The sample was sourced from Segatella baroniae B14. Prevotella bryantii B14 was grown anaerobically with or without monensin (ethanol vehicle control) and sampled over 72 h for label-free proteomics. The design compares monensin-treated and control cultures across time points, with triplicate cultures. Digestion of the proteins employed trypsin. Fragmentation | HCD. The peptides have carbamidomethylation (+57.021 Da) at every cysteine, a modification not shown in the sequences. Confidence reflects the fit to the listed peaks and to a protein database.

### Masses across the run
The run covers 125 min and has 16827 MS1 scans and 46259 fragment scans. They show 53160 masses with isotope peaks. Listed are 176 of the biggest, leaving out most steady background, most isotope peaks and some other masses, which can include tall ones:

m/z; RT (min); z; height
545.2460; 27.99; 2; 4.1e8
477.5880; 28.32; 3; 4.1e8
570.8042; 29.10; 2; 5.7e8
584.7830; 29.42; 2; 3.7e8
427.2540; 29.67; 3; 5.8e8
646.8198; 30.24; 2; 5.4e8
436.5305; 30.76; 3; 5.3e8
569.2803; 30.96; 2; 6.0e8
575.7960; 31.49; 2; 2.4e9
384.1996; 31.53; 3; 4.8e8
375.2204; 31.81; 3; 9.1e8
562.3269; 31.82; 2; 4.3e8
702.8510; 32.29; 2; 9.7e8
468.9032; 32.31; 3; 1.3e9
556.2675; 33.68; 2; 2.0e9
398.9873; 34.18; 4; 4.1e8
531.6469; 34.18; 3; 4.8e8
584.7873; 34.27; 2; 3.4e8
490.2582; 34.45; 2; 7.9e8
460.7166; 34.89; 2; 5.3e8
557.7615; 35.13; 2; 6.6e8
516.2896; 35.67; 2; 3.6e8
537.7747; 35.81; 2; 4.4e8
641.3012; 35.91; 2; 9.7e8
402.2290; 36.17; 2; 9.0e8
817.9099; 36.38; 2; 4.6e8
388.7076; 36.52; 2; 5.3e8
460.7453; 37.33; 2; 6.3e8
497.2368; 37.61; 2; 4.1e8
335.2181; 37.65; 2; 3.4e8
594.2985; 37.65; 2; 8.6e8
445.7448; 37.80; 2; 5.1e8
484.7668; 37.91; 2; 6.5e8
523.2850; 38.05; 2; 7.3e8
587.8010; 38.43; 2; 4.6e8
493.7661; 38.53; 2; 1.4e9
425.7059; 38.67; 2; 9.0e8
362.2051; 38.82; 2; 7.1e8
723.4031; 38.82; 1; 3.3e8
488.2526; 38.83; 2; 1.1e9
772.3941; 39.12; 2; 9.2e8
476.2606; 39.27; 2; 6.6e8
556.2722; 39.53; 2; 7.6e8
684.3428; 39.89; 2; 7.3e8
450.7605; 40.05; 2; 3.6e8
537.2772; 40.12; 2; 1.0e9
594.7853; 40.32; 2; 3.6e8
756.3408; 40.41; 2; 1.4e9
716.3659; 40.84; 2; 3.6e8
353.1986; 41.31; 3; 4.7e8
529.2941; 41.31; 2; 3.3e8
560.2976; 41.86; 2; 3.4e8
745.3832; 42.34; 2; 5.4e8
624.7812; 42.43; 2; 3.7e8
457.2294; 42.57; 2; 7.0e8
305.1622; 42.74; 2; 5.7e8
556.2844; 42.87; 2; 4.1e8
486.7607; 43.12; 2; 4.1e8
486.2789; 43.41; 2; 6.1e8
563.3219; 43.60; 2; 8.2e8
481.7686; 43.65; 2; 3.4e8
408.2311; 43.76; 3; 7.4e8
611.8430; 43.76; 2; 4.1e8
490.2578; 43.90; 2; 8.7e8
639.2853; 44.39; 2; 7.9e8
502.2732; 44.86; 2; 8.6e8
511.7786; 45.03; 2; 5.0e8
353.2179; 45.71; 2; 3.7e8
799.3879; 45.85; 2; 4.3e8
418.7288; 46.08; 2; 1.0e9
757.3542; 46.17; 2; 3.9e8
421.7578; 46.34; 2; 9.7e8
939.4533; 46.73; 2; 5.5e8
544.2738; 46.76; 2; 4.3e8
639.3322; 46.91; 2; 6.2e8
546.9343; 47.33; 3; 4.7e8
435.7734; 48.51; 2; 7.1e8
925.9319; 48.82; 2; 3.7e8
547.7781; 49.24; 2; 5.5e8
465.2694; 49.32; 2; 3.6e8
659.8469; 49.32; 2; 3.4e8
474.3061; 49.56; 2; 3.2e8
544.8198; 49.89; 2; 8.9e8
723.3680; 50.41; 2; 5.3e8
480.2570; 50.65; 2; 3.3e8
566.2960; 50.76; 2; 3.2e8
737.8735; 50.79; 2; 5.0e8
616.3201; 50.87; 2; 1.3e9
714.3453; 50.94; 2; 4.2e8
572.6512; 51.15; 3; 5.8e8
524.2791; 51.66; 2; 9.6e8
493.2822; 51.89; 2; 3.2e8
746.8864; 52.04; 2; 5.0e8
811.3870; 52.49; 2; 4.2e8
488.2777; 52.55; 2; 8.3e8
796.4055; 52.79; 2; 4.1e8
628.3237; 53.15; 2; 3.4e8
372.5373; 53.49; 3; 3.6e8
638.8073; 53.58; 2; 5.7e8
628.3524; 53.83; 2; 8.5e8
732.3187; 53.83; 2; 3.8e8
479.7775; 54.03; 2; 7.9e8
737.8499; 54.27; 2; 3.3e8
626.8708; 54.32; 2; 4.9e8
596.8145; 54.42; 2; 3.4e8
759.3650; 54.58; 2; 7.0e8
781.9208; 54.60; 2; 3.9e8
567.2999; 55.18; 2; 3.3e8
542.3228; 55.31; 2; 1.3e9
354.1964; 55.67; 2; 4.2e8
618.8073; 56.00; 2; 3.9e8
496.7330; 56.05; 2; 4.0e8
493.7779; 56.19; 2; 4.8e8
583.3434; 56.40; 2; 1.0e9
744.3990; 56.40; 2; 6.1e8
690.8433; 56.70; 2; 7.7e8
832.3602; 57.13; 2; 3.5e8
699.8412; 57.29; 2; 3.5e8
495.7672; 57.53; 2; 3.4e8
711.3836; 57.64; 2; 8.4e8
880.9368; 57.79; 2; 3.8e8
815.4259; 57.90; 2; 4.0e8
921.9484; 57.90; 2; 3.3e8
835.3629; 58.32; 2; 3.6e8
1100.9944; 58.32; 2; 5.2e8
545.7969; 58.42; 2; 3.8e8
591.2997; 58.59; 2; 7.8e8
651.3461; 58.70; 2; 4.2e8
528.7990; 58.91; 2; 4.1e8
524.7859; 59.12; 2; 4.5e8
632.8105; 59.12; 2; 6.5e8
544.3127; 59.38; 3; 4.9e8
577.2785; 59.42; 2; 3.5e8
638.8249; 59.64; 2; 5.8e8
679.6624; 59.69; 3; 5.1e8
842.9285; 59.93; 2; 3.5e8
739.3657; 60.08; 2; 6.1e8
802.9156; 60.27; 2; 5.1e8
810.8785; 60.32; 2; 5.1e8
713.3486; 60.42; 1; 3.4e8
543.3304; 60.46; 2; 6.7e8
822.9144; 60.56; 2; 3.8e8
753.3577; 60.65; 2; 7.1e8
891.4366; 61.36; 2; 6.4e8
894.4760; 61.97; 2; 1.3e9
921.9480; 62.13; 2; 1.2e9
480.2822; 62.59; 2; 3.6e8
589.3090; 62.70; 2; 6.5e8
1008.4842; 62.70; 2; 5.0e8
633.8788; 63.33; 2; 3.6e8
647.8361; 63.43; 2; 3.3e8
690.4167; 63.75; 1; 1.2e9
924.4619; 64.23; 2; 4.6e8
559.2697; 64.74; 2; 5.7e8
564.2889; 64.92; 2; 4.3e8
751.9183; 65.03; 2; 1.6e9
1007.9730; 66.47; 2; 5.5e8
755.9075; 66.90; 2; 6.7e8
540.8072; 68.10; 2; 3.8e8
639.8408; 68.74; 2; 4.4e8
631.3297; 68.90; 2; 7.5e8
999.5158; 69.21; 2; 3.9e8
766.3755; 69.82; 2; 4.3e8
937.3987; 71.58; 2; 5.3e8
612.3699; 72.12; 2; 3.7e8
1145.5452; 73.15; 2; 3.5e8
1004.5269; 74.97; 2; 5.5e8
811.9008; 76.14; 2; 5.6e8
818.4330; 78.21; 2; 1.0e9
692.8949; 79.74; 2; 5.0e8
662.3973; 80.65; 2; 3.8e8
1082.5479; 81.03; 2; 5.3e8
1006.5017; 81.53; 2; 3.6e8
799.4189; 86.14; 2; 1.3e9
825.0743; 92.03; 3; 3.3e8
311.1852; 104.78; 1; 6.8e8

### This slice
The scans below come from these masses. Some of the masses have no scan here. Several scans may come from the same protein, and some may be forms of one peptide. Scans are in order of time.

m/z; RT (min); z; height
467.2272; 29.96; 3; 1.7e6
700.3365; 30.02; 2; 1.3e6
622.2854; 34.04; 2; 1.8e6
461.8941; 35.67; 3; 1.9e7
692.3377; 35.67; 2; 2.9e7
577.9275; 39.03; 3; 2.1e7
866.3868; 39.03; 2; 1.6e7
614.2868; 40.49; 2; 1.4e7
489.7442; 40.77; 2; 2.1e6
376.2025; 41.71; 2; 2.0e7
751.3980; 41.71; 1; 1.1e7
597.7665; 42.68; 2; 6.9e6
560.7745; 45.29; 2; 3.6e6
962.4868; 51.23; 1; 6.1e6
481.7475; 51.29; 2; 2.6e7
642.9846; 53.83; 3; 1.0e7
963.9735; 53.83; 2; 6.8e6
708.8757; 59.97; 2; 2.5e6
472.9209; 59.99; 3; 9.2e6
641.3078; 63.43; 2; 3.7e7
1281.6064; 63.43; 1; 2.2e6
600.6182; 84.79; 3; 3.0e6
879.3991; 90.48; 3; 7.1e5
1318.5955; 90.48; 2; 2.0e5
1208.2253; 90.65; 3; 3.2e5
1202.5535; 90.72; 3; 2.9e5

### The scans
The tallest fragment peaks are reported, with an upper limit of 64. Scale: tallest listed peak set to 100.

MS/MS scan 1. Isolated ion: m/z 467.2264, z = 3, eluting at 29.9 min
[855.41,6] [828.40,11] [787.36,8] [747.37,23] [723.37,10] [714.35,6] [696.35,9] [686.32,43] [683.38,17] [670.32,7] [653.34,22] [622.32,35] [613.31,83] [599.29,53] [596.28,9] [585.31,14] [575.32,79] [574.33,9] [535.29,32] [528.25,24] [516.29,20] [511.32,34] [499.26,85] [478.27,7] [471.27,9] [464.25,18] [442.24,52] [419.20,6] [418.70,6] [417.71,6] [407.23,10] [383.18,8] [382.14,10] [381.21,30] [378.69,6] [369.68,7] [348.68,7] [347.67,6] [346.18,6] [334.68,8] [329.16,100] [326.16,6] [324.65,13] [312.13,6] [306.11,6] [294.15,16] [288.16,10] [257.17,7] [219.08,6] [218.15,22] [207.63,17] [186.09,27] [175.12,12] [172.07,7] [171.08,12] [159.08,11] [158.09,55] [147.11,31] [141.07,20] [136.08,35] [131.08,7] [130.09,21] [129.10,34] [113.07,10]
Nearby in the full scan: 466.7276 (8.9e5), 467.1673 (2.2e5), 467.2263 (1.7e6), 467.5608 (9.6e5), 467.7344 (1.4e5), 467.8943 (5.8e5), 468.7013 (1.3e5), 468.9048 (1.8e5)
Matched peaks:
- 147.11: y1 +K
- 218.15: y2 +A
- 381.21: y3 +Y
- 528.25: y4 +M(ox)
- 599.29: y5 +A
- 686.32: y6 +S
- 787.36: y7 +T
- 329.16: b3 +RGD
- 442.24: b4 +I
- 499.26: b5 +G
- 613.31: b6 +N
- 714.35: b7 +T
- 129.10: y1-18
- 130.09: y1-17
- 464.25: y4-64
- 535.29: y5-64
- 622.32: y6-64
- 723.37: y7-64
- 312.13: b3-17
- 596.28: b6-17
- 696.35: b7-18
- 348.68: b7-18(2+)
- 471.27: a5
- 585.31: a6
- 131.08: internal-SA-28
- 141.07: internal-SA-18
- 159.08: internal-SA
- 172.07: internal-GN
- 219.08: internal-AM(ox)
- 306.11: internal-SAM(ox)
- 382.14: internal-AM(ox)Y
- 136.08: imm. Y
Candidate peptides:
* RGDIGNTSAM(ox)YAK	secure, 99%
From: Orotidine 5'-phosphate decarboxylase (pyrF, D8DWV0, Segatella baroniae)
Likely co-fragmented peptide: NAGDPALM(ox)K (2+, m/z 466.73): b2 186.09, y2 294.15, y3 407.23, y4 478.27, y5 575.32, y7 747.37

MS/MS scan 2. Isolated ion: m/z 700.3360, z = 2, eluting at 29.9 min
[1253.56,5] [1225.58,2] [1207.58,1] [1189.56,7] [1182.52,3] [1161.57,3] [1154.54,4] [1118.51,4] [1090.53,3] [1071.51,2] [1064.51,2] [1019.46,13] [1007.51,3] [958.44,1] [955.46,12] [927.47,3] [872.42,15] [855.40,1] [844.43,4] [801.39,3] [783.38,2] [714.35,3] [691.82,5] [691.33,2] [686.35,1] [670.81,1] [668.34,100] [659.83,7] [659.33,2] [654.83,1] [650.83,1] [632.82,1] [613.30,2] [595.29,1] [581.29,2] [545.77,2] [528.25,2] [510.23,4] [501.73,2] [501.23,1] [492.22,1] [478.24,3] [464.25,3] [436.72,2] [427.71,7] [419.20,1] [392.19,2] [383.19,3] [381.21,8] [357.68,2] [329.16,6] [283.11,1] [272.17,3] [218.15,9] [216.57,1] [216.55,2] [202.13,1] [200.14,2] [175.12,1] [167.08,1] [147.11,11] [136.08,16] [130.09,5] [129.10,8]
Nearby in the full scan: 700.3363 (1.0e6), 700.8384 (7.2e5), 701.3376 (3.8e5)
Same neutral mass as scan 1, at another charge and at about the same time. The peaks in common include that scan's b3, b6, b7, y1, y2, y3 and y4.
Matched peaks:
- 147.11: y1 +K
- 218.15: y2 +A
- 381.21: y3 +Y
- 528.25: y4 +M(ox)
- 958.44: y9
- 1071.51: y10 +I
- 329.16: b3 +RGD
- 613.30: b6 +IGN
- 714.35: b7 +T
- 357.68: b7(2+)
- 801.39: b8 +S
- 872.42: b9 +A
- 436.72: b9(2+)
- 1019.46: b10 +M(ox)
- 510.23: b10(2+)
- 1182.52: b11 +Y
- 1253.56: b12 +A
- 129.10: y1-18
- 130.09: y1-17
- 200.14: y2-18
- 464.25: y4-64
- 1007.51: y10-64
- 595.29: b6-18
- 783.38: b8-18
- 392.19: b8-18(2+)
- 855.40: b9-17
- 427.71: b9-18(2+)
- 955.46: b10-64
- 501.23: b10-18(2+)
- 501.73: b10-17(2+)
- 1189.56: b12-64
- 844.43: a9
- 668.34: parent-64(2+)
- 691.33: parent-18(2+)
- 691.82: parent-17(2+)
- 136.08: imm. Y
Candidate peptides:
* RGDIGNTSAM(ox)YAK	secure, 99%
From: Orotidine 5'-phosphate decarboxylase (pyrF, D8DWV0, Segatella baroniae)

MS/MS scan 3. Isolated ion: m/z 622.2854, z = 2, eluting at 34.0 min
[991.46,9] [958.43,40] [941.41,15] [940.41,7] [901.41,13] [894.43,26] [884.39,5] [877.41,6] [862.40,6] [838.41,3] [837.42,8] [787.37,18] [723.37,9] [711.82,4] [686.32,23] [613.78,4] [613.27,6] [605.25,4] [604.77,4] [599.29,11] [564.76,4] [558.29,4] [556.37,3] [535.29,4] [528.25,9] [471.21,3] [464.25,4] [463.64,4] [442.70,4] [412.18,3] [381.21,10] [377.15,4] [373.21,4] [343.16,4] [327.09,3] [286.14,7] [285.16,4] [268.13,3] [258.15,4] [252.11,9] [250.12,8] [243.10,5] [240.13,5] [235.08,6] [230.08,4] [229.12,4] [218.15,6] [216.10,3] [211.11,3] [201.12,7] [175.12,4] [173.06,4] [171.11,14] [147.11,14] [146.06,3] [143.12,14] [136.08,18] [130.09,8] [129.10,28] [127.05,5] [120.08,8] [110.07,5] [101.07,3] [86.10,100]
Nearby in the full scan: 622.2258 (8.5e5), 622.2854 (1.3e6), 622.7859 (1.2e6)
Against scan 1, the neutral mass is about 156.10 Da lighter. Shared peaks include that scan's y1, y2, y3, y4, y5, y6 and y7. Shifted by that mass: that scan's b3 to 173.06 (b2 here), b4 to 286.14 (b3 here), b5 to 343.16 (b4 here).
Matched peaks:
- 147.11: y1 +K
- 218.15: y2 +A
- 381.21: y3 +Y
- 528.25: y4 +M(ox)
- 599.29: y5 +A
- 686.32: y6 +S
- 787.37: y7 +T
- 901.41: y8 +N
- 958.43: y9 +G
- 173.06: b2 +GD
- 286.14: b3 +I
- 343.16: b4 +G
- 129.10: y1-18
- 130.09: y1-17
- 201.12: y2-17
- 464.25: y4-64
- 535.29: y5-64
- 837.42: y8-64
- 884.39: y8-17
- 442.70: y8-17(2+)
- 894.43: y9-64
- 940.41: y9-18
- 941.41: y9-17
- 268.13: b3-18
- 258.15: a3
- 143.12: internal-IG-28
- 171.11: internal-IG
- 216.10: internal-NT
- 229.12: internal-DI
- 285.16: internal-IGN
- 86.10: imm. L/I
- 136.08: imm. Y
Candidate peptides:
* GDIGNTSAM(ox)YAK	secure, 99%
From: Orotidine 5'-phosphate decarboxylase (pyrF, D8DWV0, Segatella baroniae)

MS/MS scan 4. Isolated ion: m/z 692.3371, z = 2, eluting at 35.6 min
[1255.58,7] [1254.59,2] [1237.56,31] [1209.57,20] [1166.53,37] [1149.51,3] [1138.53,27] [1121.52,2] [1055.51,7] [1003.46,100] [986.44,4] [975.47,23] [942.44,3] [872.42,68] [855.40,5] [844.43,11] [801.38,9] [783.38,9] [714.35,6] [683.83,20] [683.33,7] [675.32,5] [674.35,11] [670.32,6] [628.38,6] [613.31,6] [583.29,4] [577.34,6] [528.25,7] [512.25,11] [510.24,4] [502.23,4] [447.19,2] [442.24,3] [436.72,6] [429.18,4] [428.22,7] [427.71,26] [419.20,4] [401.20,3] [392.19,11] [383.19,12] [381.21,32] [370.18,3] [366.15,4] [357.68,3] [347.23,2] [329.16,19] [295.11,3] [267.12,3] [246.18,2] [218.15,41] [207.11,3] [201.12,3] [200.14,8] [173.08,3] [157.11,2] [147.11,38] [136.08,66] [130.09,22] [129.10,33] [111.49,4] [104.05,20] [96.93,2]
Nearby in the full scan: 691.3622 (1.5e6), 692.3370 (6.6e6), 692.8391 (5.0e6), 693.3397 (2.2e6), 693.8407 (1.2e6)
Relative to scan 1, the neutral mass is about 16.00 Da lighter. The peaks in common include scan 1's b3, b4, b6, b7, y1, y2 and y3. Moved by the same mass: that scan's y4 to 512.25, y5 to 583.29, y6 to 670.32.
Matched peaks:
- 147.11: y1 +K
- 218.15: y2 +A
- 381.21: y3 +Y
- 512.25: y4 +M
- 583.29: y5 +A
- 670.32: y6 +S
- 942.44: y9 +GNT
- 1055.51: y10 +I
- 329.16: b3 +RGD
- 442.24: b4 +I
- 613.31: b6 +GN
- 714.35: b7 +T
- 357.68: b7(2+)
- 801.38: b8 +S
- 401.20: b8(2+)
- 872.42: b9 +A
- 436.72: b9(2+)
- 1003.46: b10 +M
- 502.23: b10(2+)
- 1166.53: b11 +Y
- 1237.56: b12 +A
- 129.10: y1-18
- 130.09: y1-17
- 200.14: y2-18
- 201.12: y2-17
- 783.38: b8-18
- 392.19: b8-18(2+)
- 855.40: b9-17
- 427.71: b9-18(2+)
- 986.44: b10-17
- 844.43: a9
- 975.47: a10
- 1138.53: a11
- 1209.57: a12
- 683.33: parent-18(2+)
- 683.83: parent-17(2+)
- 267.12: internal-MY-28
- 295.11: internal-MY
- 366.15: internal-AMY
- 104.05: imm. M
- 136.08: imm. Y
Candidate peptides:
* RGDIGNTSAMYAK	secure, 99%
From: Orotidine 5'-phosphate decarboxylase (pyrF, D8DWV0, Segatella baroniae)

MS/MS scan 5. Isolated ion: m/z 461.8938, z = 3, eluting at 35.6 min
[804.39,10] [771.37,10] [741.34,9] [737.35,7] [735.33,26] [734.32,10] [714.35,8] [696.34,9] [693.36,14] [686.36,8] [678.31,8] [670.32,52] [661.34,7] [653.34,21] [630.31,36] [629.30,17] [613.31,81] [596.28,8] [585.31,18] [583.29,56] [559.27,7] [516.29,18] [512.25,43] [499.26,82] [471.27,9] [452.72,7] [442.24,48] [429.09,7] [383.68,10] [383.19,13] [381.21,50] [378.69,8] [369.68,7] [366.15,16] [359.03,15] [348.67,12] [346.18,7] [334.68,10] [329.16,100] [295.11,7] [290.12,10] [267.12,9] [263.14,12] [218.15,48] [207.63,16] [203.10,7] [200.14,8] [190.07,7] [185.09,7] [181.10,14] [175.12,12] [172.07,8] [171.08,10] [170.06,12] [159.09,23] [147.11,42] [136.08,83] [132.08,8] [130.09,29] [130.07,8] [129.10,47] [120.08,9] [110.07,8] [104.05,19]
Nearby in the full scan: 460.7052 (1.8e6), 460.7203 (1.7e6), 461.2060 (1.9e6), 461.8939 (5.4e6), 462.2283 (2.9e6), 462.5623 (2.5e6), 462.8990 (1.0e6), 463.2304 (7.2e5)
Same neutral mass as scan 4, at another charge and at about the same time. The peaks in common include that scan's b6, b7, y1, y2, y3, y4, y5 and y6.
Matched peaks:
- 147.11: y1 +K
- 218.15: y2 +A
- 381.21: y3 +Y
- 512.25: y4 +M
- 583.29: y5 +A
- 670.32: y6 +S
- 771.37: y7 +T
- 329.16: b3 +RGD
- 442.24: b4 +I
- 499.26: b5 +G
- 613.31: b6 +N
- 714.35: b7 +T
- 129.10: y1-18
- 130.09: y1-17
- 200.14: y2-18
- 596.28: b6-17
- 696.34: b7-18
- 348.67: b7-18(2+)
- 471.27: a5
- 585.31: a6
- 686.36: a7
- 172.07: internal-GN
- 267.12: internal-MY-28
- 290.12: internal-SAM
- 295.11: internal-MY
- 366.15: internal-AMY
- 104.05: imm. M
- 136.08: imm. Y
Candidate peptides:
* RGDIGNTSAMYAK	secure, 99%
From: Orotidine 5'-phosphate decarboxylase (pyrF, D8DWV0, Segatella baroniae)

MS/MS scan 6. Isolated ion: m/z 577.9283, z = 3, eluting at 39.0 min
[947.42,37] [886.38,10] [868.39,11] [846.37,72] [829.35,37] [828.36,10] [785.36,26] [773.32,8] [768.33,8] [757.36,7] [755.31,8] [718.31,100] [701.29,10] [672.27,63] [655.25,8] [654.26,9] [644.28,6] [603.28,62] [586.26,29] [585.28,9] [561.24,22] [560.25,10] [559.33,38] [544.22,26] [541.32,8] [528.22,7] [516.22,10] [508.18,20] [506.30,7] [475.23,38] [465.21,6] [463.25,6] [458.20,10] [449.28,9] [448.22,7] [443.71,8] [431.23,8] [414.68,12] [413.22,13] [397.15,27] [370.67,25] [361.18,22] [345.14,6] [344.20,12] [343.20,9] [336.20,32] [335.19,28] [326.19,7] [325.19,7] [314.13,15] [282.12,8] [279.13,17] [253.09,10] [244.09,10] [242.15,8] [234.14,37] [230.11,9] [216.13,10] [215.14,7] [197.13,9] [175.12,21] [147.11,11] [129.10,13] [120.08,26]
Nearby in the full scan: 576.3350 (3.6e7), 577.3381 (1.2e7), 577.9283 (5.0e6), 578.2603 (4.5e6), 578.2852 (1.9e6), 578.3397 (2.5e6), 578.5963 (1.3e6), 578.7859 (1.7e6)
Matched peaks:
- 175.12: y1 +R
- 361.18: y3 +GE
- 475.23: y4 +N
- 603.28: y5 +Q
- 718.31: y6 +D
- 846.37: y7 +Q
- 947.42: y8 +T
- 282.12: b3 +GSH
- 397.15: b4 +D
- 544.22: b5 +F
- 672.27: b6 +Q
- 785.36: b7 +L
- 443.71: b8(2+) +T
- 458.20: y4-17
- 585.28: y5-18
- 586.26: y5-17
- 701.29: y6-17
- 828.36: y7-18
- 829.35: y7-17
- 414.68: y7-18(2+)
- 465.21: y8-18(2+)
- 654.26: b6-18
- 655.25: b6-17
- 768.33: b7-17
- 868.39: b8-18
- 516.22: a5
- 644.28: a6
- 757.36: a7
- 197.13: internal-LT-18
- 215.14: internal-LT
- 230.11: internal-TQ
- 242.15: internal-QL
- 244.09: internal-QD
- 253.09: internal-HD
- 325.19: internal-QLT-18
- 343.20: internal-QLT
- 345.14: internal-TQD
- 528.22: internal-HDFQ
- 120.08: imm. F
Candidate peptides:
* GSHDFQLTQDQNGER	secure, 99%
From: Orotidine 5'-phosphate decarboxylase (pyrF, D8DWV0, Segatella baroniae)

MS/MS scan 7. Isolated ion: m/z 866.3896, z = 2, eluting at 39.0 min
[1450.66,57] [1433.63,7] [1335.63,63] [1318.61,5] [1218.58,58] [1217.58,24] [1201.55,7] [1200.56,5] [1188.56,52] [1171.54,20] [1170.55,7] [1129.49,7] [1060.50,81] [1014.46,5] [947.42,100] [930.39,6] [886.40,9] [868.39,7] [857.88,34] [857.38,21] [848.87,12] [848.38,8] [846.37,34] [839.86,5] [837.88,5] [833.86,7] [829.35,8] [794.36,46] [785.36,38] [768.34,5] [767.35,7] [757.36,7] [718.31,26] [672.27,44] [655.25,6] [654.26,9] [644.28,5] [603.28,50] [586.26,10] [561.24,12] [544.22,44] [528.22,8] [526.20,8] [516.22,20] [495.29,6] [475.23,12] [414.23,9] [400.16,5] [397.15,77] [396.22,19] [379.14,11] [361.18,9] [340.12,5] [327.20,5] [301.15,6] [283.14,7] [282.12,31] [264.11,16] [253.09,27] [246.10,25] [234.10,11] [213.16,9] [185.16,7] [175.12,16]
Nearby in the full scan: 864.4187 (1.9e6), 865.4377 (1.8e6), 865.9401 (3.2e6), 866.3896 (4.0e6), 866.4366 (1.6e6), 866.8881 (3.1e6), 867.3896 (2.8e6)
The same neutral mass as scan 6, at another charge and at about the same time. Shared peaks include that scan's b7, y1, y3, y4, y5, y6, y7 and y8.
Matched peaks:
- 175.12: y1 +R
- 361.18: y3 +GE
- 475.23: y4 +N
- 603.28: y5 +Q
- 718.31: y6 +D
- 846.37: y7 +Q
- 947.42: y8 +T
- 1060.50: y9 +L
- 1188.56: y10 +Q
- 1335.63: y11 +F
- 1450.66: y12 +D
- 794.36: y13(2+) +H
- 837.88: y14(2+) +S
- 282.12: b3 +GSH
- 397.15: b4 +D
- 544.22: b5 +F
- 672.27: b6 +Q
- 785.36: b7 +L
- 886.40: b8 +T
- 1014.46: b9 +Q
- 1129.49: b10 +D
- 586.26: y5-17
- 930.39: y8-17
- 1170.55: y10-18
- 1171.54: y10-17
- 1318.61: y11-17
- 1433.63: y12-17
- 264.11: b3-18
- 379.14: b4-18
- 526.20: b5-18
- 654.26: b6-18
- 655.25: b6-17
- 767.35: b7-18
- 768.34: b7-17
- 868.39: b8-18
- 516.22: a5
- 644.28: a6
- 757.36: a7
- 857.38: parent-18(2+)
- 857.88: parent-17(2+)
- 253.09: internal-HD
- 340.12: internal-SHD
- 400.16: internal-HDF
- 528.22: internal-HDFQ
Candidate peptides:
* GSHDFQLTQDQNGER	secure, 99%
From: Orotidine 5'-phosphate decarboxylase (pyrF, D8DWV0, Segatella baroniae)

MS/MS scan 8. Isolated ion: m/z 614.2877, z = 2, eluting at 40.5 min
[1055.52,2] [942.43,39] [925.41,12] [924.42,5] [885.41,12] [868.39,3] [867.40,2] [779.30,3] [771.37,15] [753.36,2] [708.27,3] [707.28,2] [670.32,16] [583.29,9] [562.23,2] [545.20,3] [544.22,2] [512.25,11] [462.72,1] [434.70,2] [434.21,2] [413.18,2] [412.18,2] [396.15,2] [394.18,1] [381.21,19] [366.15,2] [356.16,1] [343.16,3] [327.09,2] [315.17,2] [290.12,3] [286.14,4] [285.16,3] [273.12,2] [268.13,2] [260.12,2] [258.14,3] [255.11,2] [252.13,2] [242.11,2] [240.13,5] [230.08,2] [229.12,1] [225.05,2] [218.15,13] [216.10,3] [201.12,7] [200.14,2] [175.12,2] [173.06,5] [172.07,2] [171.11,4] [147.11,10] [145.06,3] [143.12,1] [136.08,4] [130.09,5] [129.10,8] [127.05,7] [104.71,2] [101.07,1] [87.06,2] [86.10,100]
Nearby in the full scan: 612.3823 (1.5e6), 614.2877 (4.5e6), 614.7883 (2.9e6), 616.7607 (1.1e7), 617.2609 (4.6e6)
Relative to scan 3, the neutral mass is about 16.00 Da lighter. Recurring here: that scan's b2, b3, b4, y1, y2 and y3. Shifted by that mass: scan 3's y4 to 512.25, y5 to 583.29, y6 to 670.32, y7 to 771.37, y8 to 885.41.
Matched peaks:
- 147.11: y1 +K
- 218.15: y2 +A
- 381.21: y3 +Y
- 512.25: y4 +M
- 583.29: y5 +A
- 670.32: y6 +S
- 771.37: y7 +T
- 885.41: y8 +N
- 942.43: y9 +G
- 1055.52: y10 +I
- 173.06: b2 +GD
- 286.14: b3 +I
- 343.16: b4 +G
- 129.10: y1-18
- 130.09: y1-17
- 200.14: y2-18
- 201.12: y2-17
- 753.36: y7-18
- 867.40: y8-18
- 868.39: y8-17
- 434.21: y8-18(2+)
- 434.70: y8-17(2+)
- 924.42: y9-18
- 925.41: y9-17
- 462.72: y9-18(2+)
- 268.13: b3-18
- 145.06: a2
- 258.14: a3
- 315.17: a4
- 143.12: internal-IG-28
- 171.11: internal-IG
- 172.07: internal-GN
- 216.10: internal-NT
- 229.12: internal-DI
- 242.11: internal-TSA-18
- 255.11: internal-GNT-18
- 260.12: internal-TSA
- 273.12: internal-GNT
- 285.16: internal-IGN
- 290.12: internal-SAM
- 366.15: internal-AMY
- 86.10: imm. L/I
- 87.06: imm. N
- 136.08: imm. Y
Candidate peptides:
* GDIGNTSAMYAK	secure, 99%
From: Orotidine 5'-phosphate decarboxylase (pyrF, D8DWV0, Segatella baroniae)

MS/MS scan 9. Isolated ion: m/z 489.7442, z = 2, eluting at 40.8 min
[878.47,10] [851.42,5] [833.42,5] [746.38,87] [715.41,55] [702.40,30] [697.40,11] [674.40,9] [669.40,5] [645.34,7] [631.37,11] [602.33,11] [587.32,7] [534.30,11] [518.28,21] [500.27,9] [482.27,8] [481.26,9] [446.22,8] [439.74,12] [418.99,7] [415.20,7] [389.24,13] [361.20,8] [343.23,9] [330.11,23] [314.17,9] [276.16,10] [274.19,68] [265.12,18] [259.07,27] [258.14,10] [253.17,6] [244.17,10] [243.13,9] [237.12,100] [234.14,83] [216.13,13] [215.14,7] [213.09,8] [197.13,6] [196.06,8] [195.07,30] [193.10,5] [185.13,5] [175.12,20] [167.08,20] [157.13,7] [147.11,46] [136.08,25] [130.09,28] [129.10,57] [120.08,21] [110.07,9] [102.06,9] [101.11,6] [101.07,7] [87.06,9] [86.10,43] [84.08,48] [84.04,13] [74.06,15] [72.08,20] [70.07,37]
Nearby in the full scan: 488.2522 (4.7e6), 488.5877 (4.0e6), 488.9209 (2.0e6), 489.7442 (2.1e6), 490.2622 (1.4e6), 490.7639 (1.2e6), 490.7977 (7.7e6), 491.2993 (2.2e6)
Matched peaks:
- 147.11: y1 +K
- 276.16: y2 +E
- 389.24: y3 +L
- 518.28: y4 +E
- 631.37: y5 +I
- 702.40: y6 +A
- 129.10: y1-18
- 130.09: y1-17
- 258.14: y2-18
- 500.27: y4-18
- 213.09: b2-64
- 259.07: b2-18
- 330.11: b3-18
- 102.06: a1
- 314.17: internal-AIE
- 84.04: imm. E-18
- 84.08: imm. K-17
- 86.10: imm. L/I
- 101.11: imm. K
Candidate peptides:
* EM(ox)AIELEK	secure, 99%
From: Orotidine 5'-phosphate decarboxylase (pyrF, D8DWV0, Segatella baroniae)

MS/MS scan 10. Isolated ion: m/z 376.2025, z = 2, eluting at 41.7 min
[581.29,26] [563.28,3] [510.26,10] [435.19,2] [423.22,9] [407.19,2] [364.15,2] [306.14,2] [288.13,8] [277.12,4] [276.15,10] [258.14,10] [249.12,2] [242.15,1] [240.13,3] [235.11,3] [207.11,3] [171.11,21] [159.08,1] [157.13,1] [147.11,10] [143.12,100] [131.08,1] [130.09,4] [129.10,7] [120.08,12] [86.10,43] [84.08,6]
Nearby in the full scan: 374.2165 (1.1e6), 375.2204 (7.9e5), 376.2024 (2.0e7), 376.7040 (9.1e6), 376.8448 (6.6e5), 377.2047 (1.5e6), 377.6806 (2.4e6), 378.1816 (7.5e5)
Matched peaks:
- 147.11: y1 +K
- 276.15: y2 +E
- 423.22: y3 +F
- 510.26: y4 +S
- 581.29: y5 +A
- 171.11: b2 +GL
- 242.15: b3 +A
- 129.10: y1-18
- 130.09: y1-17
- 258.14: y2-18
- 563.28: y5-18
- 143.12: a2
- 131.08: internal-AS-28
- 159.08: internal-AS
- 207.11: internal-SF-28
- 235.11: internal-SF
- 249.12: internal-FE-28
- 277.12: internal-FE
- 288.13: internal-ASF-18
- 306.14: internal-ASF
- 364.15: internal-SFE
- 435.19: internal-ASFE
- 84.08: imm. K-17
- 86.10: imm. L/I
- 120.08: imm. F
Candidate peptides:
* GLASFEK	secure, 99%
From: Orotidine 5'-phosphate decarboxylase (pyrF, D8DWV0, Segatella baroniae)

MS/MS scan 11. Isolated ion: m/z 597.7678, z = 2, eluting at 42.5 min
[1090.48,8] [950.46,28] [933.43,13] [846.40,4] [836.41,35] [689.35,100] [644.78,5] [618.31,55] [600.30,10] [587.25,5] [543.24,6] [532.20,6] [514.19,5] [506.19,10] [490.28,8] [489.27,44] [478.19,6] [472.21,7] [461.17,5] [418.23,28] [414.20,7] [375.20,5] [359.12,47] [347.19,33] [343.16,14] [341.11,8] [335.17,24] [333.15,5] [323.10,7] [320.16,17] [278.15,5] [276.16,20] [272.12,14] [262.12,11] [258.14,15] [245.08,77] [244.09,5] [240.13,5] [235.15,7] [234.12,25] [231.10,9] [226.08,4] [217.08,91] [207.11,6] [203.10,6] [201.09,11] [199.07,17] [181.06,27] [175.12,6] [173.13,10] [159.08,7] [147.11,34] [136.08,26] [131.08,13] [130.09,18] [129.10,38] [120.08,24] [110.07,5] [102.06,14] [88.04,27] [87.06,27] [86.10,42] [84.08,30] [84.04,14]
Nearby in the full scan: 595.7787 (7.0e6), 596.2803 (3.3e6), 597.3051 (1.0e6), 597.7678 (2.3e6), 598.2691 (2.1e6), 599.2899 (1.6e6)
Matched peaks:
- 147.11: y1 +K
- 276.16: y2 +E
- 347.19: y3 +A
- 418.23: y4 +A
- 489.27: y5 +A
- 618.31: y6 +E
- 689.35: y7 +A
- 836.41: y8 +F
- 950.46: y9 +N
- 245.08: b2 +DE
- 359.12: b3 +N
- 506.19: b4 +F
- 129.10: y1-18
- 130.09: y1-17
- 258.14: y2-18
- 600.30: y6-18
- 933.43: y9-17
- 341.11: b3-18
- 88.04: a1
- 217.08: a2
- 478.19: a4
- 201.09: internal-AE
- 226.08: internal-EN-18
- 234.12: internal-NF-28
- 244.09: internal-EN
- 262.12: internal-NF
- 272.12: internal-AEA
- 333.15: internal-NFA
- 343.16: internal-AEAA
- 84.04: imm. E-18
- 84.08: imm. K-17
- 87.06: imm. N
- 102.06: imm. E
- 120.08: imm. F
Candidate peptides:
* DENFAEAAAEK	secure, 99%
From: Orotidine 5'-phosphate decarboxylase (pyrF, D8DWV0, Segatella baroniae)

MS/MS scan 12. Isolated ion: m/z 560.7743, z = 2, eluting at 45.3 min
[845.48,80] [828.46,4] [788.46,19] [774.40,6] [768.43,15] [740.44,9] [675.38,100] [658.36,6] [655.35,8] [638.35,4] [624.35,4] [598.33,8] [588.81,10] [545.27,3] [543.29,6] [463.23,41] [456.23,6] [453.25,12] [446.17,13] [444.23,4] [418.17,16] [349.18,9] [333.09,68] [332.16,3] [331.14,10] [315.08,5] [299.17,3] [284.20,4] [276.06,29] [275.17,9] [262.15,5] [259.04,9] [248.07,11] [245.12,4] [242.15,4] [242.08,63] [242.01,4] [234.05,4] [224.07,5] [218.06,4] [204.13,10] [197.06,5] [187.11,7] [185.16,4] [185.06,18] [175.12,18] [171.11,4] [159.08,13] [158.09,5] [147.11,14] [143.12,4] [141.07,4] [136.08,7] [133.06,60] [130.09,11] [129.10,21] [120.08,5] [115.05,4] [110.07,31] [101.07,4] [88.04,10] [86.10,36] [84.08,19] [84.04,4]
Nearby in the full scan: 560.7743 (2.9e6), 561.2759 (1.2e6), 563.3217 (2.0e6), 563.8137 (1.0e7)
Matched peaks:
- 175.12: y1 +R
- 262.15: y2 +S
- 349.18: y3 +S
- 463.23: y4 +N
- 675.38: y6 +LV
- 788.46: y7 +L
- 845.48: y8 +G
- 276.06: b2 +DC
- 333.09: b3 +G
- 446.17: b4 +L
- 158.09: y1-17
- 245.12: y2-17
- 332.16: y3-17
- 545.27: y5-17
- 658.36: y6-17
- 828.46: y8-17
- 315.08: b3-18
- 88.04: a1
- 248.07: a2
- 418.17: a4
- 143.12: internal-GL-28
- 171.11: internal-GL
- 218.06: internal-CG
- 284.20: internal-GLL
- 331.14: internal-CGL
- 444.23: internal-CGLL
- 86.10: imm. L/I
Candidate peptides:
* DCGLLVNSSR	secure, 99%
From: Orotidine 5'-phosphate decarboxylase (pyrF, D8DWV0, Segatella baroniae)

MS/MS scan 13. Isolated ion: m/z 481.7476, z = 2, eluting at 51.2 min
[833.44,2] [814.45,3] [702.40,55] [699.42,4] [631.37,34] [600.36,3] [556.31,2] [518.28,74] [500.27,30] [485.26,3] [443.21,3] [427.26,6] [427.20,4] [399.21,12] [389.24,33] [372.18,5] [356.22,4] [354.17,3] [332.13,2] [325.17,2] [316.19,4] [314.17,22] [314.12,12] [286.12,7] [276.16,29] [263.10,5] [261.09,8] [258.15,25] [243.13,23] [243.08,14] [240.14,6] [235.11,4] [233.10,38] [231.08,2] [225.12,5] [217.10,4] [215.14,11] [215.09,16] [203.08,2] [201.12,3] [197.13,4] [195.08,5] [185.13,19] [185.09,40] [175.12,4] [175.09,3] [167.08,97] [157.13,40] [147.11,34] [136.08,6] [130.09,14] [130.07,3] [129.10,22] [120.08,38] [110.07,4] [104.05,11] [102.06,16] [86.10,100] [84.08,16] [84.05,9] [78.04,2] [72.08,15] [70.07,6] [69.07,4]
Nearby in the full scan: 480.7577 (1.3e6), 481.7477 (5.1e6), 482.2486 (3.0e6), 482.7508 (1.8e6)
Relative to scan 9, this peptide measures about 15.99 Da lighter. Recurring here: scan 9's y1, y2, y3, y4, y5 and y6.
Matched peaks:
- 147.11: y1 +K
- 276.16: y2 +E
- 389.24: y3 +L
- 518.28: y4 +E
- 631.37: y5 +I
- 316.19: y5(2+)
- 702.40: y6 +A
- 833.44: y7 +M
- 261.09: b2 +EM
- 332.13: b3 +A
- 129.10: y1-18
- 130.09: y1-17
- 258.15: y2-18
- 500.27: y4-18
- 243.08: b2-18
- 314.12: b3-18
- 427.20: b4-18
- 102.06: a1
- 233.10: a2
- 157.13: internal-AI-28
- 175.09: internal-MA-28
- 185.13: internal-AI
- 203.08: internal-MA
- 215.14: internal-IE-28
- 225.12: internal-IE-18
- 243.13: internal-IE
- 314.17: internal-AIE
- 354.17: internal-ELE-18
- 356.22: internal-IEL
- 372.18: internal-ELE
- 427.26: internal-AIEL
- 485.26: internal-IELE
- 84.05: imm. E-18
- 84.08: imm. K-17
- 86.10: imm. L/I
- 104.05: imm. M
Candidate peptides:
* EMAIELEK	secure, 99%
From: Orotidine 5'-phosphate decarboxylase (pyrF, D8DWV0, Segatella baroniae)

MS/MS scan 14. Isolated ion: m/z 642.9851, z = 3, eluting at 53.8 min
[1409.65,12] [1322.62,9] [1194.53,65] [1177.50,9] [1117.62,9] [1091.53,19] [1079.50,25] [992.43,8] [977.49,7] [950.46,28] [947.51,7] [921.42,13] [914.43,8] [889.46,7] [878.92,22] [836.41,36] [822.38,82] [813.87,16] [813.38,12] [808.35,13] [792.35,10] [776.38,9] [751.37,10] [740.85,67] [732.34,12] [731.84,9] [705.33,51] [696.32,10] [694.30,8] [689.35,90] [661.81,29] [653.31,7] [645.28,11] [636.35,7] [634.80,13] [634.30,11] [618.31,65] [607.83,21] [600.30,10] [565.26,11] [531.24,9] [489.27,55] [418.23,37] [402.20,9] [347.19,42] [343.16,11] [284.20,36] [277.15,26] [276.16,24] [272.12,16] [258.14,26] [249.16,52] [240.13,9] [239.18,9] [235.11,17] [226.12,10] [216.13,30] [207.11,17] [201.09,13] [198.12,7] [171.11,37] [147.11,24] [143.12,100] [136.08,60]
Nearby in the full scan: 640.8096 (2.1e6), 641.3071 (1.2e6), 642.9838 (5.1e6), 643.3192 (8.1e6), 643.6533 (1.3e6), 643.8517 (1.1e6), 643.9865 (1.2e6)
Relative to scan 11, this peptide measures about 732.41 Da heavier. Recurring here: scan 11's y2, y3, y4, y5, y6, y7, y8 and y9. Moved by the same mass: scan 11's b2 to 977.49 (b9 here), b3 to 1091.53 (b10 here).
Matched peaks:
- 147.11: y1 +K
- 276.16: y2 +E
- 347.19: y3 +A
- 418.23: y4 +A
- 489.27: y5 +A
- 618.31: y6 +E
- 689.35: y7 +A
- 836.41: y8 +F
- 950.46: y9 +N
- 1079.50: y10 +E
- 1194.53: y11 +D
- 1322.62: y12 +K
- 661.81: y12(2+)
- 1409.65: y13 +S
- 705.33: y13(2+)
- 740.85: y14(2+) +A
- 822.38: y15(2+) +Y
- 878.92: y16(2+) +I
- 171.11: b2 +GI
- 284.20: b3 +I
- 977.49: b9
- 1091.53: b10 +N
- 258.14: y2-18
- 600.30: y6-18
- 1177.50: y11-17
- 653.31: y12-17(2+)
- 696.32: y13-18(2+)
- 731.84: y14-18(2+)
- 732.34: y14-17(2+)
- 813.38: y15-18(2+)
- 813.87: y15-17(2+)
- 143.12: a2
- 198.12: internal-SK-18
- 201.09: internal-AE
- 207.11: internal-YA-28
- 216.13: internal-SK
- 235.11: internal-YA
- 249.16: internal-IY-28
- 272.12: internal-AEA
- 277.15: internal-IY
- 343.16: internal-AEAA
- 402.20: internal-ASKD
- 136.08: imm. Y
Candidate peptides:
* GIIYASKDENFAEAAAEK	secure, 99%
From: Orotidine 5'-phosphate decarboxylase (pyrF, D8DWV0, Segatella baroniae)

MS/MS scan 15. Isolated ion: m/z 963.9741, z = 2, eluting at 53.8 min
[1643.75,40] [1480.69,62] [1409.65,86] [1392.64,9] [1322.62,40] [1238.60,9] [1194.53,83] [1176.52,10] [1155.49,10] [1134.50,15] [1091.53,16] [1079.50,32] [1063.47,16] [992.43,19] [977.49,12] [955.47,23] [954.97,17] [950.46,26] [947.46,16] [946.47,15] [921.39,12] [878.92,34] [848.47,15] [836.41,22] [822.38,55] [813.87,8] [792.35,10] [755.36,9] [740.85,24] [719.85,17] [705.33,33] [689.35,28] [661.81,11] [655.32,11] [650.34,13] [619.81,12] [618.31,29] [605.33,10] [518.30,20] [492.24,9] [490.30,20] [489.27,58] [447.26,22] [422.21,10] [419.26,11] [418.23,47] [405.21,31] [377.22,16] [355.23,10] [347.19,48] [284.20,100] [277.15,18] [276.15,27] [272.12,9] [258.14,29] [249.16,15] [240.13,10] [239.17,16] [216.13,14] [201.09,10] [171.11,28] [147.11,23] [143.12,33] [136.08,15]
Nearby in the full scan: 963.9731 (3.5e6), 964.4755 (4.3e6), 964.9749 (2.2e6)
Same neutral mass as scan 14, in a different charge state and at about the same time. Shared peaks include scan 14's y11, y12, y12(2+), y13, y13(2+), y14(2+), y15(2+) and y16(2+).
Matched peaks:
- 147.11: y1 +K
- 276.15: y2 +E
- 347.19: y3 +A
- 418.23: y4 +A
- 489.27: y5 +A
- 618.31: y6 +E
- 689.35: y7 +A
- 836.41: y8 +F
- 950.46: y9 +N
- 1079.50: y10 +E
- 1194.53: y11 +D
- 1322.62: y12 +K
- 661.81: y12(2+)
- 1409.65: y13 +S
- 705.33: y13(2+)
- 1480.69: y14 +A
- 740.85: y14(2+)
- 1643.75: y15 +Y
- 822.38: y15(2+)
- 878.92: y16(2+) +I
- 171.11: b2 +GI
- 284.20: b3 +I
- 447.26: b4 +Y
- 518.30: b5 +A
- 605.33: b6 +S
- 977.49: b9 +KDE
- 1091.53: b10 +N
- 1238.60: b11 +F
- 619.81: b11(2+)
- 655.32: b12(2+) +A
- 719.85: b13(2+) +E
- 755.36: b14(2+) +A
- 258.14: y2-18
- 1176.52: y11-18
- 813.87: y15-17(2+)
- 143.12: a2
- 419.26: a4
- 490.30: a5
- 954.97: parent-18(2+)
- 955.47: parent-17(2+)
- 201.09: internal-AE
- 216.13: internal-SK
- 249.16: internal-IY-28
- 272.12: internal-AEA
- 277.15: internal-IY
- 136.08: imm. Y
Candidate peptides:
* GIIYASKDENFAEAAAEK	secure, 99%
From: Orotidine 5'-phosphate decarboxylase (pyrF, D8DWV0, Segatella baroniae)

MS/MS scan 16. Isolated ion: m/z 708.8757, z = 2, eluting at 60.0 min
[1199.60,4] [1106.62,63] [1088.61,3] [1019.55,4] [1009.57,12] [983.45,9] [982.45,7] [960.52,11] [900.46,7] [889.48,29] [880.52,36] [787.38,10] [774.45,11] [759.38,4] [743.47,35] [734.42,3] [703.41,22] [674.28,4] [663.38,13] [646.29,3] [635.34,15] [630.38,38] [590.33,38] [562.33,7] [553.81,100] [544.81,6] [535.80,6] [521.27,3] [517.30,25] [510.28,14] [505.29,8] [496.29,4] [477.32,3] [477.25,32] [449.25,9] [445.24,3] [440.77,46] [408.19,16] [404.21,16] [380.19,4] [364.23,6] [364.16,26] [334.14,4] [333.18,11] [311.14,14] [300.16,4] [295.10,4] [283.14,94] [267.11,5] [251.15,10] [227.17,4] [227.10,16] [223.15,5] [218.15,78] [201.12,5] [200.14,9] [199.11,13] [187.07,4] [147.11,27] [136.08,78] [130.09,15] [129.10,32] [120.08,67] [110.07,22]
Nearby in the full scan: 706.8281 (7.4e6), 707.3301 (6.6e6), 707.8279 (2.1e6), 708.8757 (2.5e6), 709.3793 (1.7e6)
Matched peaks:
- 147.11: y1 +K
- 218.15: y2 +A
- 333.18: y3 +D
- 404.21: y4 +A
- 517.30: y5 +I
- 630.38: y6 +I
- 743.47: y7 +L
- 880.52: y8 +H
- 440.77: y8(2+)
- 1009.57: y9 +E
- 505.29: y9(2+)
- 1106.62: y10 +P
- 553.81: y10(2+)
- 635.34: y11(2+) +Y
- 311.14: b2 +FY
- 408.19: b3 +P
- 787.38: b6 +EHL
- 900.46: b7 +I
- 1199.60: b10 +IAD
- 129.10: y1-18
- 130.09: y1-17
- 200.14: y2-18
- 201.12: y2-17
- 1088.61: y10-18
- 544.81: y10-18(2+)
- 283.14: a2
- 380.19: a3
- 759.38: a6
- 187.07: internal-AD
- 199.11: internal-PE-28
- 223.15: internal-HL-28
- 227.10: internal-PE
- 227.17: internal-LI
- 251.15: internal-HL
- 267.11: internal-EH
- 300.16: internal-IAD
- 364.16: internal-PEH
- 364.23: internal-HLI
- 477.25: internal-PEHL
- 477.32: internal-HLII
- 590.33: internal-PEHLI
- 703.41: internal-PEHLII
- 110.07: imm. H
- 120.08: imm. F
- 136.08: imm. Y
Candidate peptides:
* FYPEHLIIADAK	secure, 99%
From: Orotidine 5'-phosphate decarboxylase (pyrF, D8DWV0, Segatella baroniae)

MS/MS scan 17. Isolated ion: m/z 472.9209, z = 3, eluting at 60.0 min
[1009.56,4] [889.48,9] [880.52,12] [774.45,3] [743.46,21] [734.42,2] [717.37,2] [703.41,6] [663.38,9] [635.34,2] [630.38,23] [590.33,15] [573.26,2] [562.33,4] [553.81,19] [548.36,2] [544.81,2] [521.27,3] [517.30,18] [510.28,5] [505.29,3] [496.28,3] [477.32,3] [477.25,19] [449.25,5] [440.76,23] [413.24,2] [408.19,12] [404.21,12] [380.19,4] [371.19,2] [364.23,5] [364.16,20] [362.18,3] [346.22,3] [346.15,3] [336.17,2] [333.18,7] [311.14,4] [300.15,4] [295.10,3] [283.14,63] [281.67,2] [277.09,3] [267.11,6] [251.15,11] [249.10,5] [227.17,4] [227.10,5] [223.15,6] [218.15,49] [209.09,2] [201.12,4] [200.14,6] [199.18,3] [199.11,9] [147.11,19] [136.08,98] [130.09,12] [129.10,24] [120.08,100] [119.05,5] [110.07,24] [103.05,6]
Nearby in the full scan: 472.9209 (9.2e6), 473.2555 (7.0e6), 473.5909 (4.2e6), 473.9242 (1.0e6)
The same neutral mass as scan 16, at another charge and at about the same time. Shared peaks include that scan's y6, y7, y8, y8(2+), y9, y9(2+), y10(2+) and y11(2+).
Matched peaks:
- 147.11: y1 +K
- 218.15: y2 +A
- 333.18: y3 +D
- 404.21: y4 +A
- 517.30: y5 +I
- 630.38: y6 +I
- 743.46: y7 +L
- 880.52: y8 +H
- 440.76: y8(2+)
- 1009.56: y9 +E
- 505.29: y9(2+)
- 553.81: y10(2+) +P
- 635.34: y11(2+) +Y
- 311.14: b2 +FY
- 408.19: b3 +P
- 129.10: y1-18
- 130.09: y1-17
- 200.14: y2-18
- 201.12: y2-17
- 496.28: y9-18(2+)
- 544.81: y10-18(2+)
- 283.14: a2
- 380.19: a3
- 199.11: internal-PE-28
- 199.18: internal-LI-28
- 209.09: internal-PE-18
- 223.15: internal-HL-28
- 227.10: internal-PE
- 227.17: internal-LI
- 249.10: internal-EH-18
- 251.15: internal-HL
- 267.11: internal-EH
- 300.15: internal-IAD
- 346.15: internal-PEH-18
- 364.16: internal-PEH
- 364.23: internal-HLI
- 371.19: internal-IADA
- 413.24: internal-IIAD
- 477.25: internal-PEHL
- 477.32: internal-HLII
- 590.33: internal-PEHLI
- 703.41: internal-PEHLII
- 110.07: imm. H
- 120.08: imm. F
- 136.08: imm. Y
Candidate peptides:
* FYPEHLIIADAK	secure, 99%
From: Orotidine 5'-phosphate decarboxylase (pyrF, D8DWV0, Segatella baroniae)

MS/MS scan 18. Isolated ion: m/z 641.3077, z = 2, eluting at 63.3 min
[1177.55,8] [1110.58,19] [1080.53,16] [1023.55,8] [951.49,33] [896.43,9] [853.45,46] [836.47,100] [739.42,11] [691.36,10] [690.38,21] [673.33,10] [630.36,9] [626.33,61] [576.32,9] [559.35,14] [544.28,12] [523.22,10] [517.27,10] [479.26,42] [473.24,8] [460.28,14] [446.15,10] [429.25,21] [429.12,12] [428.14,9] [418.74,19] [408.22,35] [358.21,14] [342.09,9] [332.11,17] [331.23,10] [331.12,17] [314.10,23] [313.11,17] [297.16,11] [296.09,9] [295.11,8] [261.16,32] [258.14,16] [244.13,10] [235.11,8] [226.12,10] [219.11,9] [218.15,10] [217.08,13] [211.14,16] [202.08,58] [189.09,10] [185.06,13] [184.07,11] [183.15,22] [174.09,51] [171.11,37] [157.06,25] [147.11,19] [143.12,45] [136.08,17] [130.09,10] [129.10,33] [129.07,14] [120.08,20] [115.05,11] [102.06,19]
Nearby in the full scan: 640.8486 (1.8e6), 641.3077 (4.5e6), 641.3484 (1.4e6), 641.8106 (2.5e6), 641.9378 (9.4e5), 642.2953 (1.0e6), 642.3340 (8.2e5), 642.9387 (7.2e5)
Matched peaks:
- 147.11: y1 +K
- 261.16: y2 +N
- 408.22: y3 +F
- 479.26: y4 +A
- 626.33: y5 +F
- 739.42: y6 +I
- 836.47: y7 +P
- 418.74: y7(2+)
- 951.49: y8 +D
- 1080.53: y9 +E
- 202.08: b2 +NS
- 331.12: b3 +E
- 446.15: b4 +D
- 129.10: y1-18
- 130.09: y1-17
- 244.13: y2-17
- 184.07: b2-18
- 185.06: b2-17
- 313.11: b3-18
- 314.10: b3-17
- 428.14: b4-18
- 429.12: b4-17
- 174.09: a2
- 183.15: internal-PI-28
- 189.09: internal-SE-28
- 211.14: internal-PI
- 217.08: internal-SE
- 219.11: internal-FA
- 332.11: internal-SED
- 358.21: internal-PIF
- 429.25: internal-PIFA
- 473.24: internal-DPIF
- 576.32: internal-PIFAF
- 102.06: imm. E
- 120.08: imm. F
Candidate peptides:
* NSEDPIFAFNK	secure, 99%
From: Orotidine 5'-phosphate decarboxylase (pyrF, D8DWV0, Segatella baroniae)
Likely co-fragmented peptide: VASGIYMVEIAK (2+, m/z 640.85): b2 171.11, y2 218.15, b3 258.14, y3 331.23, y4 460.28, y5 559.35, y6 690.38, y7 853.45, y9 1023.55, y10 1110.58

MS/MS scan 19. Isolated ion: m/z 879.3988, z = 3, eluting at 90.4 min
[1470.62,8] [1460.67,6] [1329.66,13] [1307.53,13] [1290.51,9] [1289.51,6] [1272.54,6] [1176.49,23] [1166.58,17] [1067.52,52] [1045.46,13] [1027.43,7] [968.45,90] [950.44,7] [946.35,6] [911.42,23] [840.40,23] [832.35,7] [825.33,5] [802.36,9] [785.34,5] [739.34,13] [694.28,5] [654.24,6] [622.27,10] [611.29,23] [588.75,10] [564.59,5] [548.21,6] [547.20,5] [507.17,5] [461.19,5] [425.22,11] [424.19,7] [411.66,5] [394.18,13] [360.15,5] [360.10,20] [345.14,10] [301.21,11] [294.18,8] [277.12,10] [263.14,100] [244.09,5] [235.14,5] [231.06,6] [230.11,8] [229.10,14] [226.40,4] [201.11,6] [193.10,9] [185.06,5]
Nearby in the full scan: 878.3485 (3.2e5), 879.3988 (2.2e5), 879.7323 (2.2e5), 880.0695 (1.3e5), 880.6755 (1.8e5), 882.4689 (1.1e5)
Matched peaks:
- 294.18: y2 +FK
- 425.22: y3 +M
- 611.29: y5 +GE
- 739.34: y6 +Q
- 840.40: y7 +T
- 911.42: y8 +A
- 968.45: y9 +G
- 1067.52: y10 +V
- 1166.58: y11 +V
- 1329.66: y12 +Y
- 1460.67: y13 +M
- 230.11: b2 +TQ
- 345.14: b3 +D
- 802.36: b7
- 1045.46: b9 +EN
- 1176.49: b10 +M
- 1307.53: b11 +M
- 1470.62: b12 +Y
- 950.44: y9-18
- 785.34: b7-17
- 1289.51: b11-18
- 1290.51: b11-17
- 235.14: internal-YV-28
- 244.09: internal-QD
- 263.14: internal-YV
- 394.18: internal-MYV
Candidate peptides:
* TQDWGTIENMMYVVGATQGEMFK	secure, 99%
From: Orotidine 5'-phosphate decarboxylase (pyrF, D8DWV0, Segatella baroniae)

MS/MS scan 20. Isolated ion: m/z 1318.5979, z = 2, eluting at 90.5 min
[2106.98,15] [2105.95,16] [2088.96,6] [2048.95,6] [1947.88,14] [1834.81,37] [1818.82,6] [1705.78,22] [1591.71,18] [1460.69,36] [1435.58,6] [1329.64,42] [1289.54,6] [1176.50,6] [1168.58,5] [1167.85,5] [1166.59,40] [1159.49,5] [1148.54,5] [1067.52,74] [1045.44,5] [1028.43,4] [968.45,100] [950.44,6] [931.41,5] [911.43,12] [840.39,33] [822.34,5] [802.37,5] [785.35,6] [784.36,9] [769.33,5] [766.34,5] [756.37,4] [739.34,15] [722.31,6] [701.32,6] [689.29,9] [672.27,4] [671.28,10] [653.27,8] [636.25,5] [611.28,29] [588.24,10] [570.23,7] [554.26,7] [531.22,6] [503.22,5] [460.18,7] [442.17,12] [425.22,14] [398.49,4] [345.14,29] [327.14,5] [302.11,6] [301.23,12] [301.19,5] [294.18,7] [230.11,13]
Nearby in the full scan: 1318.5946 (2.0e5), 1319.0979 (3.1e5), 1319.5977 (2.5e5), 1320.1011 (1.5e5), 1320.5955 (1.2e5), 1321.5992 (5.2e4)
The same neutral mass as scan 19, in a different charge state and at about the same time. Shared peaks include that scan's y6, y7, y8, y9, y10, y11, y12 and y13.
Matched peaks:
- 294.18: y2 +FK
- 425.22: y3 +M
- 554.26: y4 +E
- 611.28: y5 +G
- 739.34: y6 +Q
- 840.39: y7 +T
- 911.43: y8 +A
- 968.45: y9 +G
- 1067.52: y10 +V
- 1166.59: y11 +V
- 1329.64: y12 +Y
- 1460.69: y13 +M
- 1591.71: y14 +M
- 1705.78: y15 +N
- 1834.81: y16 +E
- 1947.88: y17 +I
- 2048.95: y18 +T
- 2105.95: y19 +G
- 230.11: b2 +TQ
- 345.14: b3 +D
- 531.22: b4 +W
- 588.24: b5 +G
- 689.29: b6 +T
- 802.37: b7 +I
- 931.41: b8 +E
- 1045.44: b9 +N
- 1176.50: b10 +M
- 722.31: y6-17
- 950.44: y9-18
- 2088.96: y19-17
- 570.23: b5-18
- 671.28: b6-18
- 672.27: b6-17
- 784.36: b7-18
- 785.35: b7-17
- 1028.43: b9-17
- 1289.54: b11-18
- 503.22: a4
- 302.11: internal-DW
- 460.18: internal-DWGT
Candidate peptides:
* TQDWGTIENMMYVVGATQGEMFK	secure, 99%
From: Orotidine 5'-phosphate decarboxylase (pyrF, D8DWV0, Segatella baroniae)

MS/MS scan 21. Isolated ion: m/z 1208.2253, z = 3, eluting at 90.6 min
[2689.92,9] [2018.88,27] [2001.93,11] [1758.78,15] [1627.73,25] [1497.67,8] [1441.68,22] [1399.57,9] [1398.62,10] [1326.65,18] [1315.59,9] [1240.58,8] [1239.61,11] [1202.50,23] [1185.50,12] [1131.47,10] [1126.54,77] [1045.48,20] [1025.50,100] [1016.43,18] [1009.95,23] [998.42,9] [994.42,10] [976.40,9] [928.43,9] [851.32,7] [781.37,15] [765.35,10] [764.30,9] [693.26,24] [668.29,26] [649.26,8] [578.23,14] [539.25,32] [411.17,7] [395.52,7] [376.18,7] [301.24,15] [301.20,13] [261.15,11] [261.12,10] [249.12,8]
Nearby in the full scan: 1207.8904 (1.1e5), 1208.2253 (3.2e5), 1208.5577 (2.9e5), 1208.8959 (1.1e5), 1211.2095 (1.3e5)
Matched peaks:
- 261.15: y2 +NK
- 376.18: y3 +D
- 539.25: y4 +Y
- 668.29: y5 +E
- 781.37: y6 +L
- 928.43: y7 +F
- 1025.50: y8 +P
- 1126.54: y9 +T
- 1239.61: y10 +I
- 1326.65: y11 +S
- 1441.68: y12 +D
- 1627.73: y14 +GE
- 249.12: b2 +TF
- 1016.43: b8
- 1131.47: b9 +D
- 1202.50: b10 +A
- 1315.59: b11 +L
- 261.12: y4-18(2+)
- 998.42: b8-18
- 1398.62: b12-18
- 1497.67: b13-18
- 765.35: internal-PFLEYD
Candidate peptides:
* TFFDEYNVDALTVAPYM(ox)GEDSITPFLEYDNK picked at isotope +2	favoured, 65%
* TFFDEYNVDALTVAP(ox)YMGEDSITPFLEYDNK picked at isotope +2	outside chance, 25%
From: Orotidine 5'-phosphate decarboxylase (pyrF, D8DWV0, Segatella baroniae)

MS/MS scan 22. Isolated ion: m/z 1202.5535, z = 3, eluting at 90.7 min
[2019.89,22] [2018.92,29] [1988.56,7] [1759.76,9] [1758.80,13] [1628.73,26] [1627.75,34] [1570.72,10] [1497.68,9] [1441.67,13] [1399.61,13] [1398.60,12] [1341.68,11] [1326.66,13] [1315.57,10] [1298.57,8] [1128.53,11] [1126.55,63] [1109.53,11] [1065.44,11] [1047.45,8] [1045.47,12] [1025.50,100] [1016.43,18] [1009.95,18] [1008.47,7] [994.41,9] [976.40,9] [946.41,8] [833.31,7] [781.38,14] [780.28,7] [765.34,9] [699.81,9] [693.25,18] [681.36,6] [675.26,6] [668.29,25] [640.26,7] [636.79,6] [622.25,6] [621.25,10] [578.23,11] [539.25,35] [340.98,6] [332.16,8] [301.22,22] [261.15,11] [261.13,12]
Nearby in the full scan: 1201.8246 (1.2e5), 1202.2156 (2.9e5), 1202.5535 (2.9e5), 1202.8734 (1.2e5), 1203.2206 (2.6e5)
Matched peaks:
- 261.15: y2 +NK
- 539.25: y4 +YD
- 668.29: y5 +E
- 781.38: y6 +L
- 1025.50: y8 +PF
- 1126.55: y9 +T
- 1326.66: y11 +SI
- 1441.67: y12 +D
- 1570.72: y13 +E
- 1627.75: y14 +G
- 1758.80: y15 +M
- 2018.92: y17 +PY
- 1009.95: y17(2+)
- 1045.47: y18(2+) +A
- 640.26: b5
- 1016.43: b8 +YNV
- 1315.57: b11 +DAL
- 261.13: y4-18(2+)
- 1008.47: y8-17
- 1109.53: y9-17
- 622.25: b5-18
- 1298.57: b11-17
- 1398.60: b12-18
- 1399.61: b12-17
- 1497.68: b13-18
- 332.16: internal-APY
- 578.23: internal-PYMGE
- 693.25: internal-PYMGED
Candidate peptides:
* TFFDEYNVDALTVAPYMGEDSITPFLEYDNK picked at isotope +1	secure, 99%
From: Orotidine 5'-phosphate decarboxylase (pyrF, D8DWV0, Segatella baroniae)

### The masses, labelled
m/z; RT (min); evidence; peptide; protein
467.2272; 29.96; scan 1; RGDIGNTSAM(ox)YAK; pyrF
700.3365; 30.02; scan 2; RGDIGNTSAM(ox)YAK; pyrF
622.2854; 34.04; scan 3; GDIGNTSAM(ox)YAK; pyrF
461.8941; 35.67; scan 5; RGDIGNTSAMYAK; pyrF
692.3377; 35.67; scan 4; RGDIGNTSAMYAK; pyrF
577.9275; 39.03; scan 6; GSHDFQLTQDQNGER; pyrF
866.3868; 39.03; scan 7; GSHDFQLTQDQNGER; pyrF
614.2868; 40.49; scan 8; GDIGNTSAMYAK; pyrF
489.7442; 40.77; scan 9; EM(ox)AIELEK; pyrF
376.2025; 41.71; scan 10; GLASFEK; pyrF
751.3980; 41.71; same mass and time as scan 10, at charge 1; GLASFEK; pyrF
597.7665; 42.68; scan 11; DENFAEAAAEK; pyrF
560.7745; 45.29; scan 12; DCGLLVNSSR; pyrF
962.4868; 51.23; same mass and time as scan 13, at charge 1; EMAIELEK; pyrF
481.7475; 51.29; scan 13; EMAIELEK; pyrF
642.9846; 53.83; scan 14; GIIYASKDENFAEAAAEK; pyrF
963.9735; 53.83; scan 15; GIIYASKDENFAEAAAEK; pyrF
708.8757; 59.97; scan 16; FYPEHLIIADAK; pyrF
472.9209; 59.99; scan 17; FYPEHLIIADAK; pyrF
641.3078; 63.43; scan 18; NSEDPIFAFNK; pyrF
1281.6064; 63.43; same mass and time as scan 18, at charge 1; NSEDPIFAFNK; pyrF
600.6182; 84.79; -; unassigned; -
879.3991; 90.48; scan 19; TQDWGTIENMMYVVGATQGEMFK; pyrF
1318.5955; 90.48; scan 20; TQDWGTIENMMYVVGATQGEMFK; pyrF
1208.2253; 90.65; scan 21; TFFDEYNVDALTVAPYM(ox)GEDSITPFLEYDNK picked at isotope +2 (site uncertain); pyrF
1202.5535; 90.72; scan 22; TFFDEYNVDALTVAPYMGEDSITPFLEYDNK picked at isotope +1; pyrF

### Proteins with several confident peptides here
- Scans 1, 2, 3, 4, 5, 6, 7, 8, 9, 10, 11, 12, 13, 14, 15, 16, 17, 18, 19, 20, 21 and 22: 12 peptides of Orotidine 5'-phosphate decarboxylase (pyrF, D8DWV0, Segatella baroniae). These scans cover residues 34-44, 71-77, 85-140, 152-166, 175-197, 231-258 and 265-272 of its 275 residues.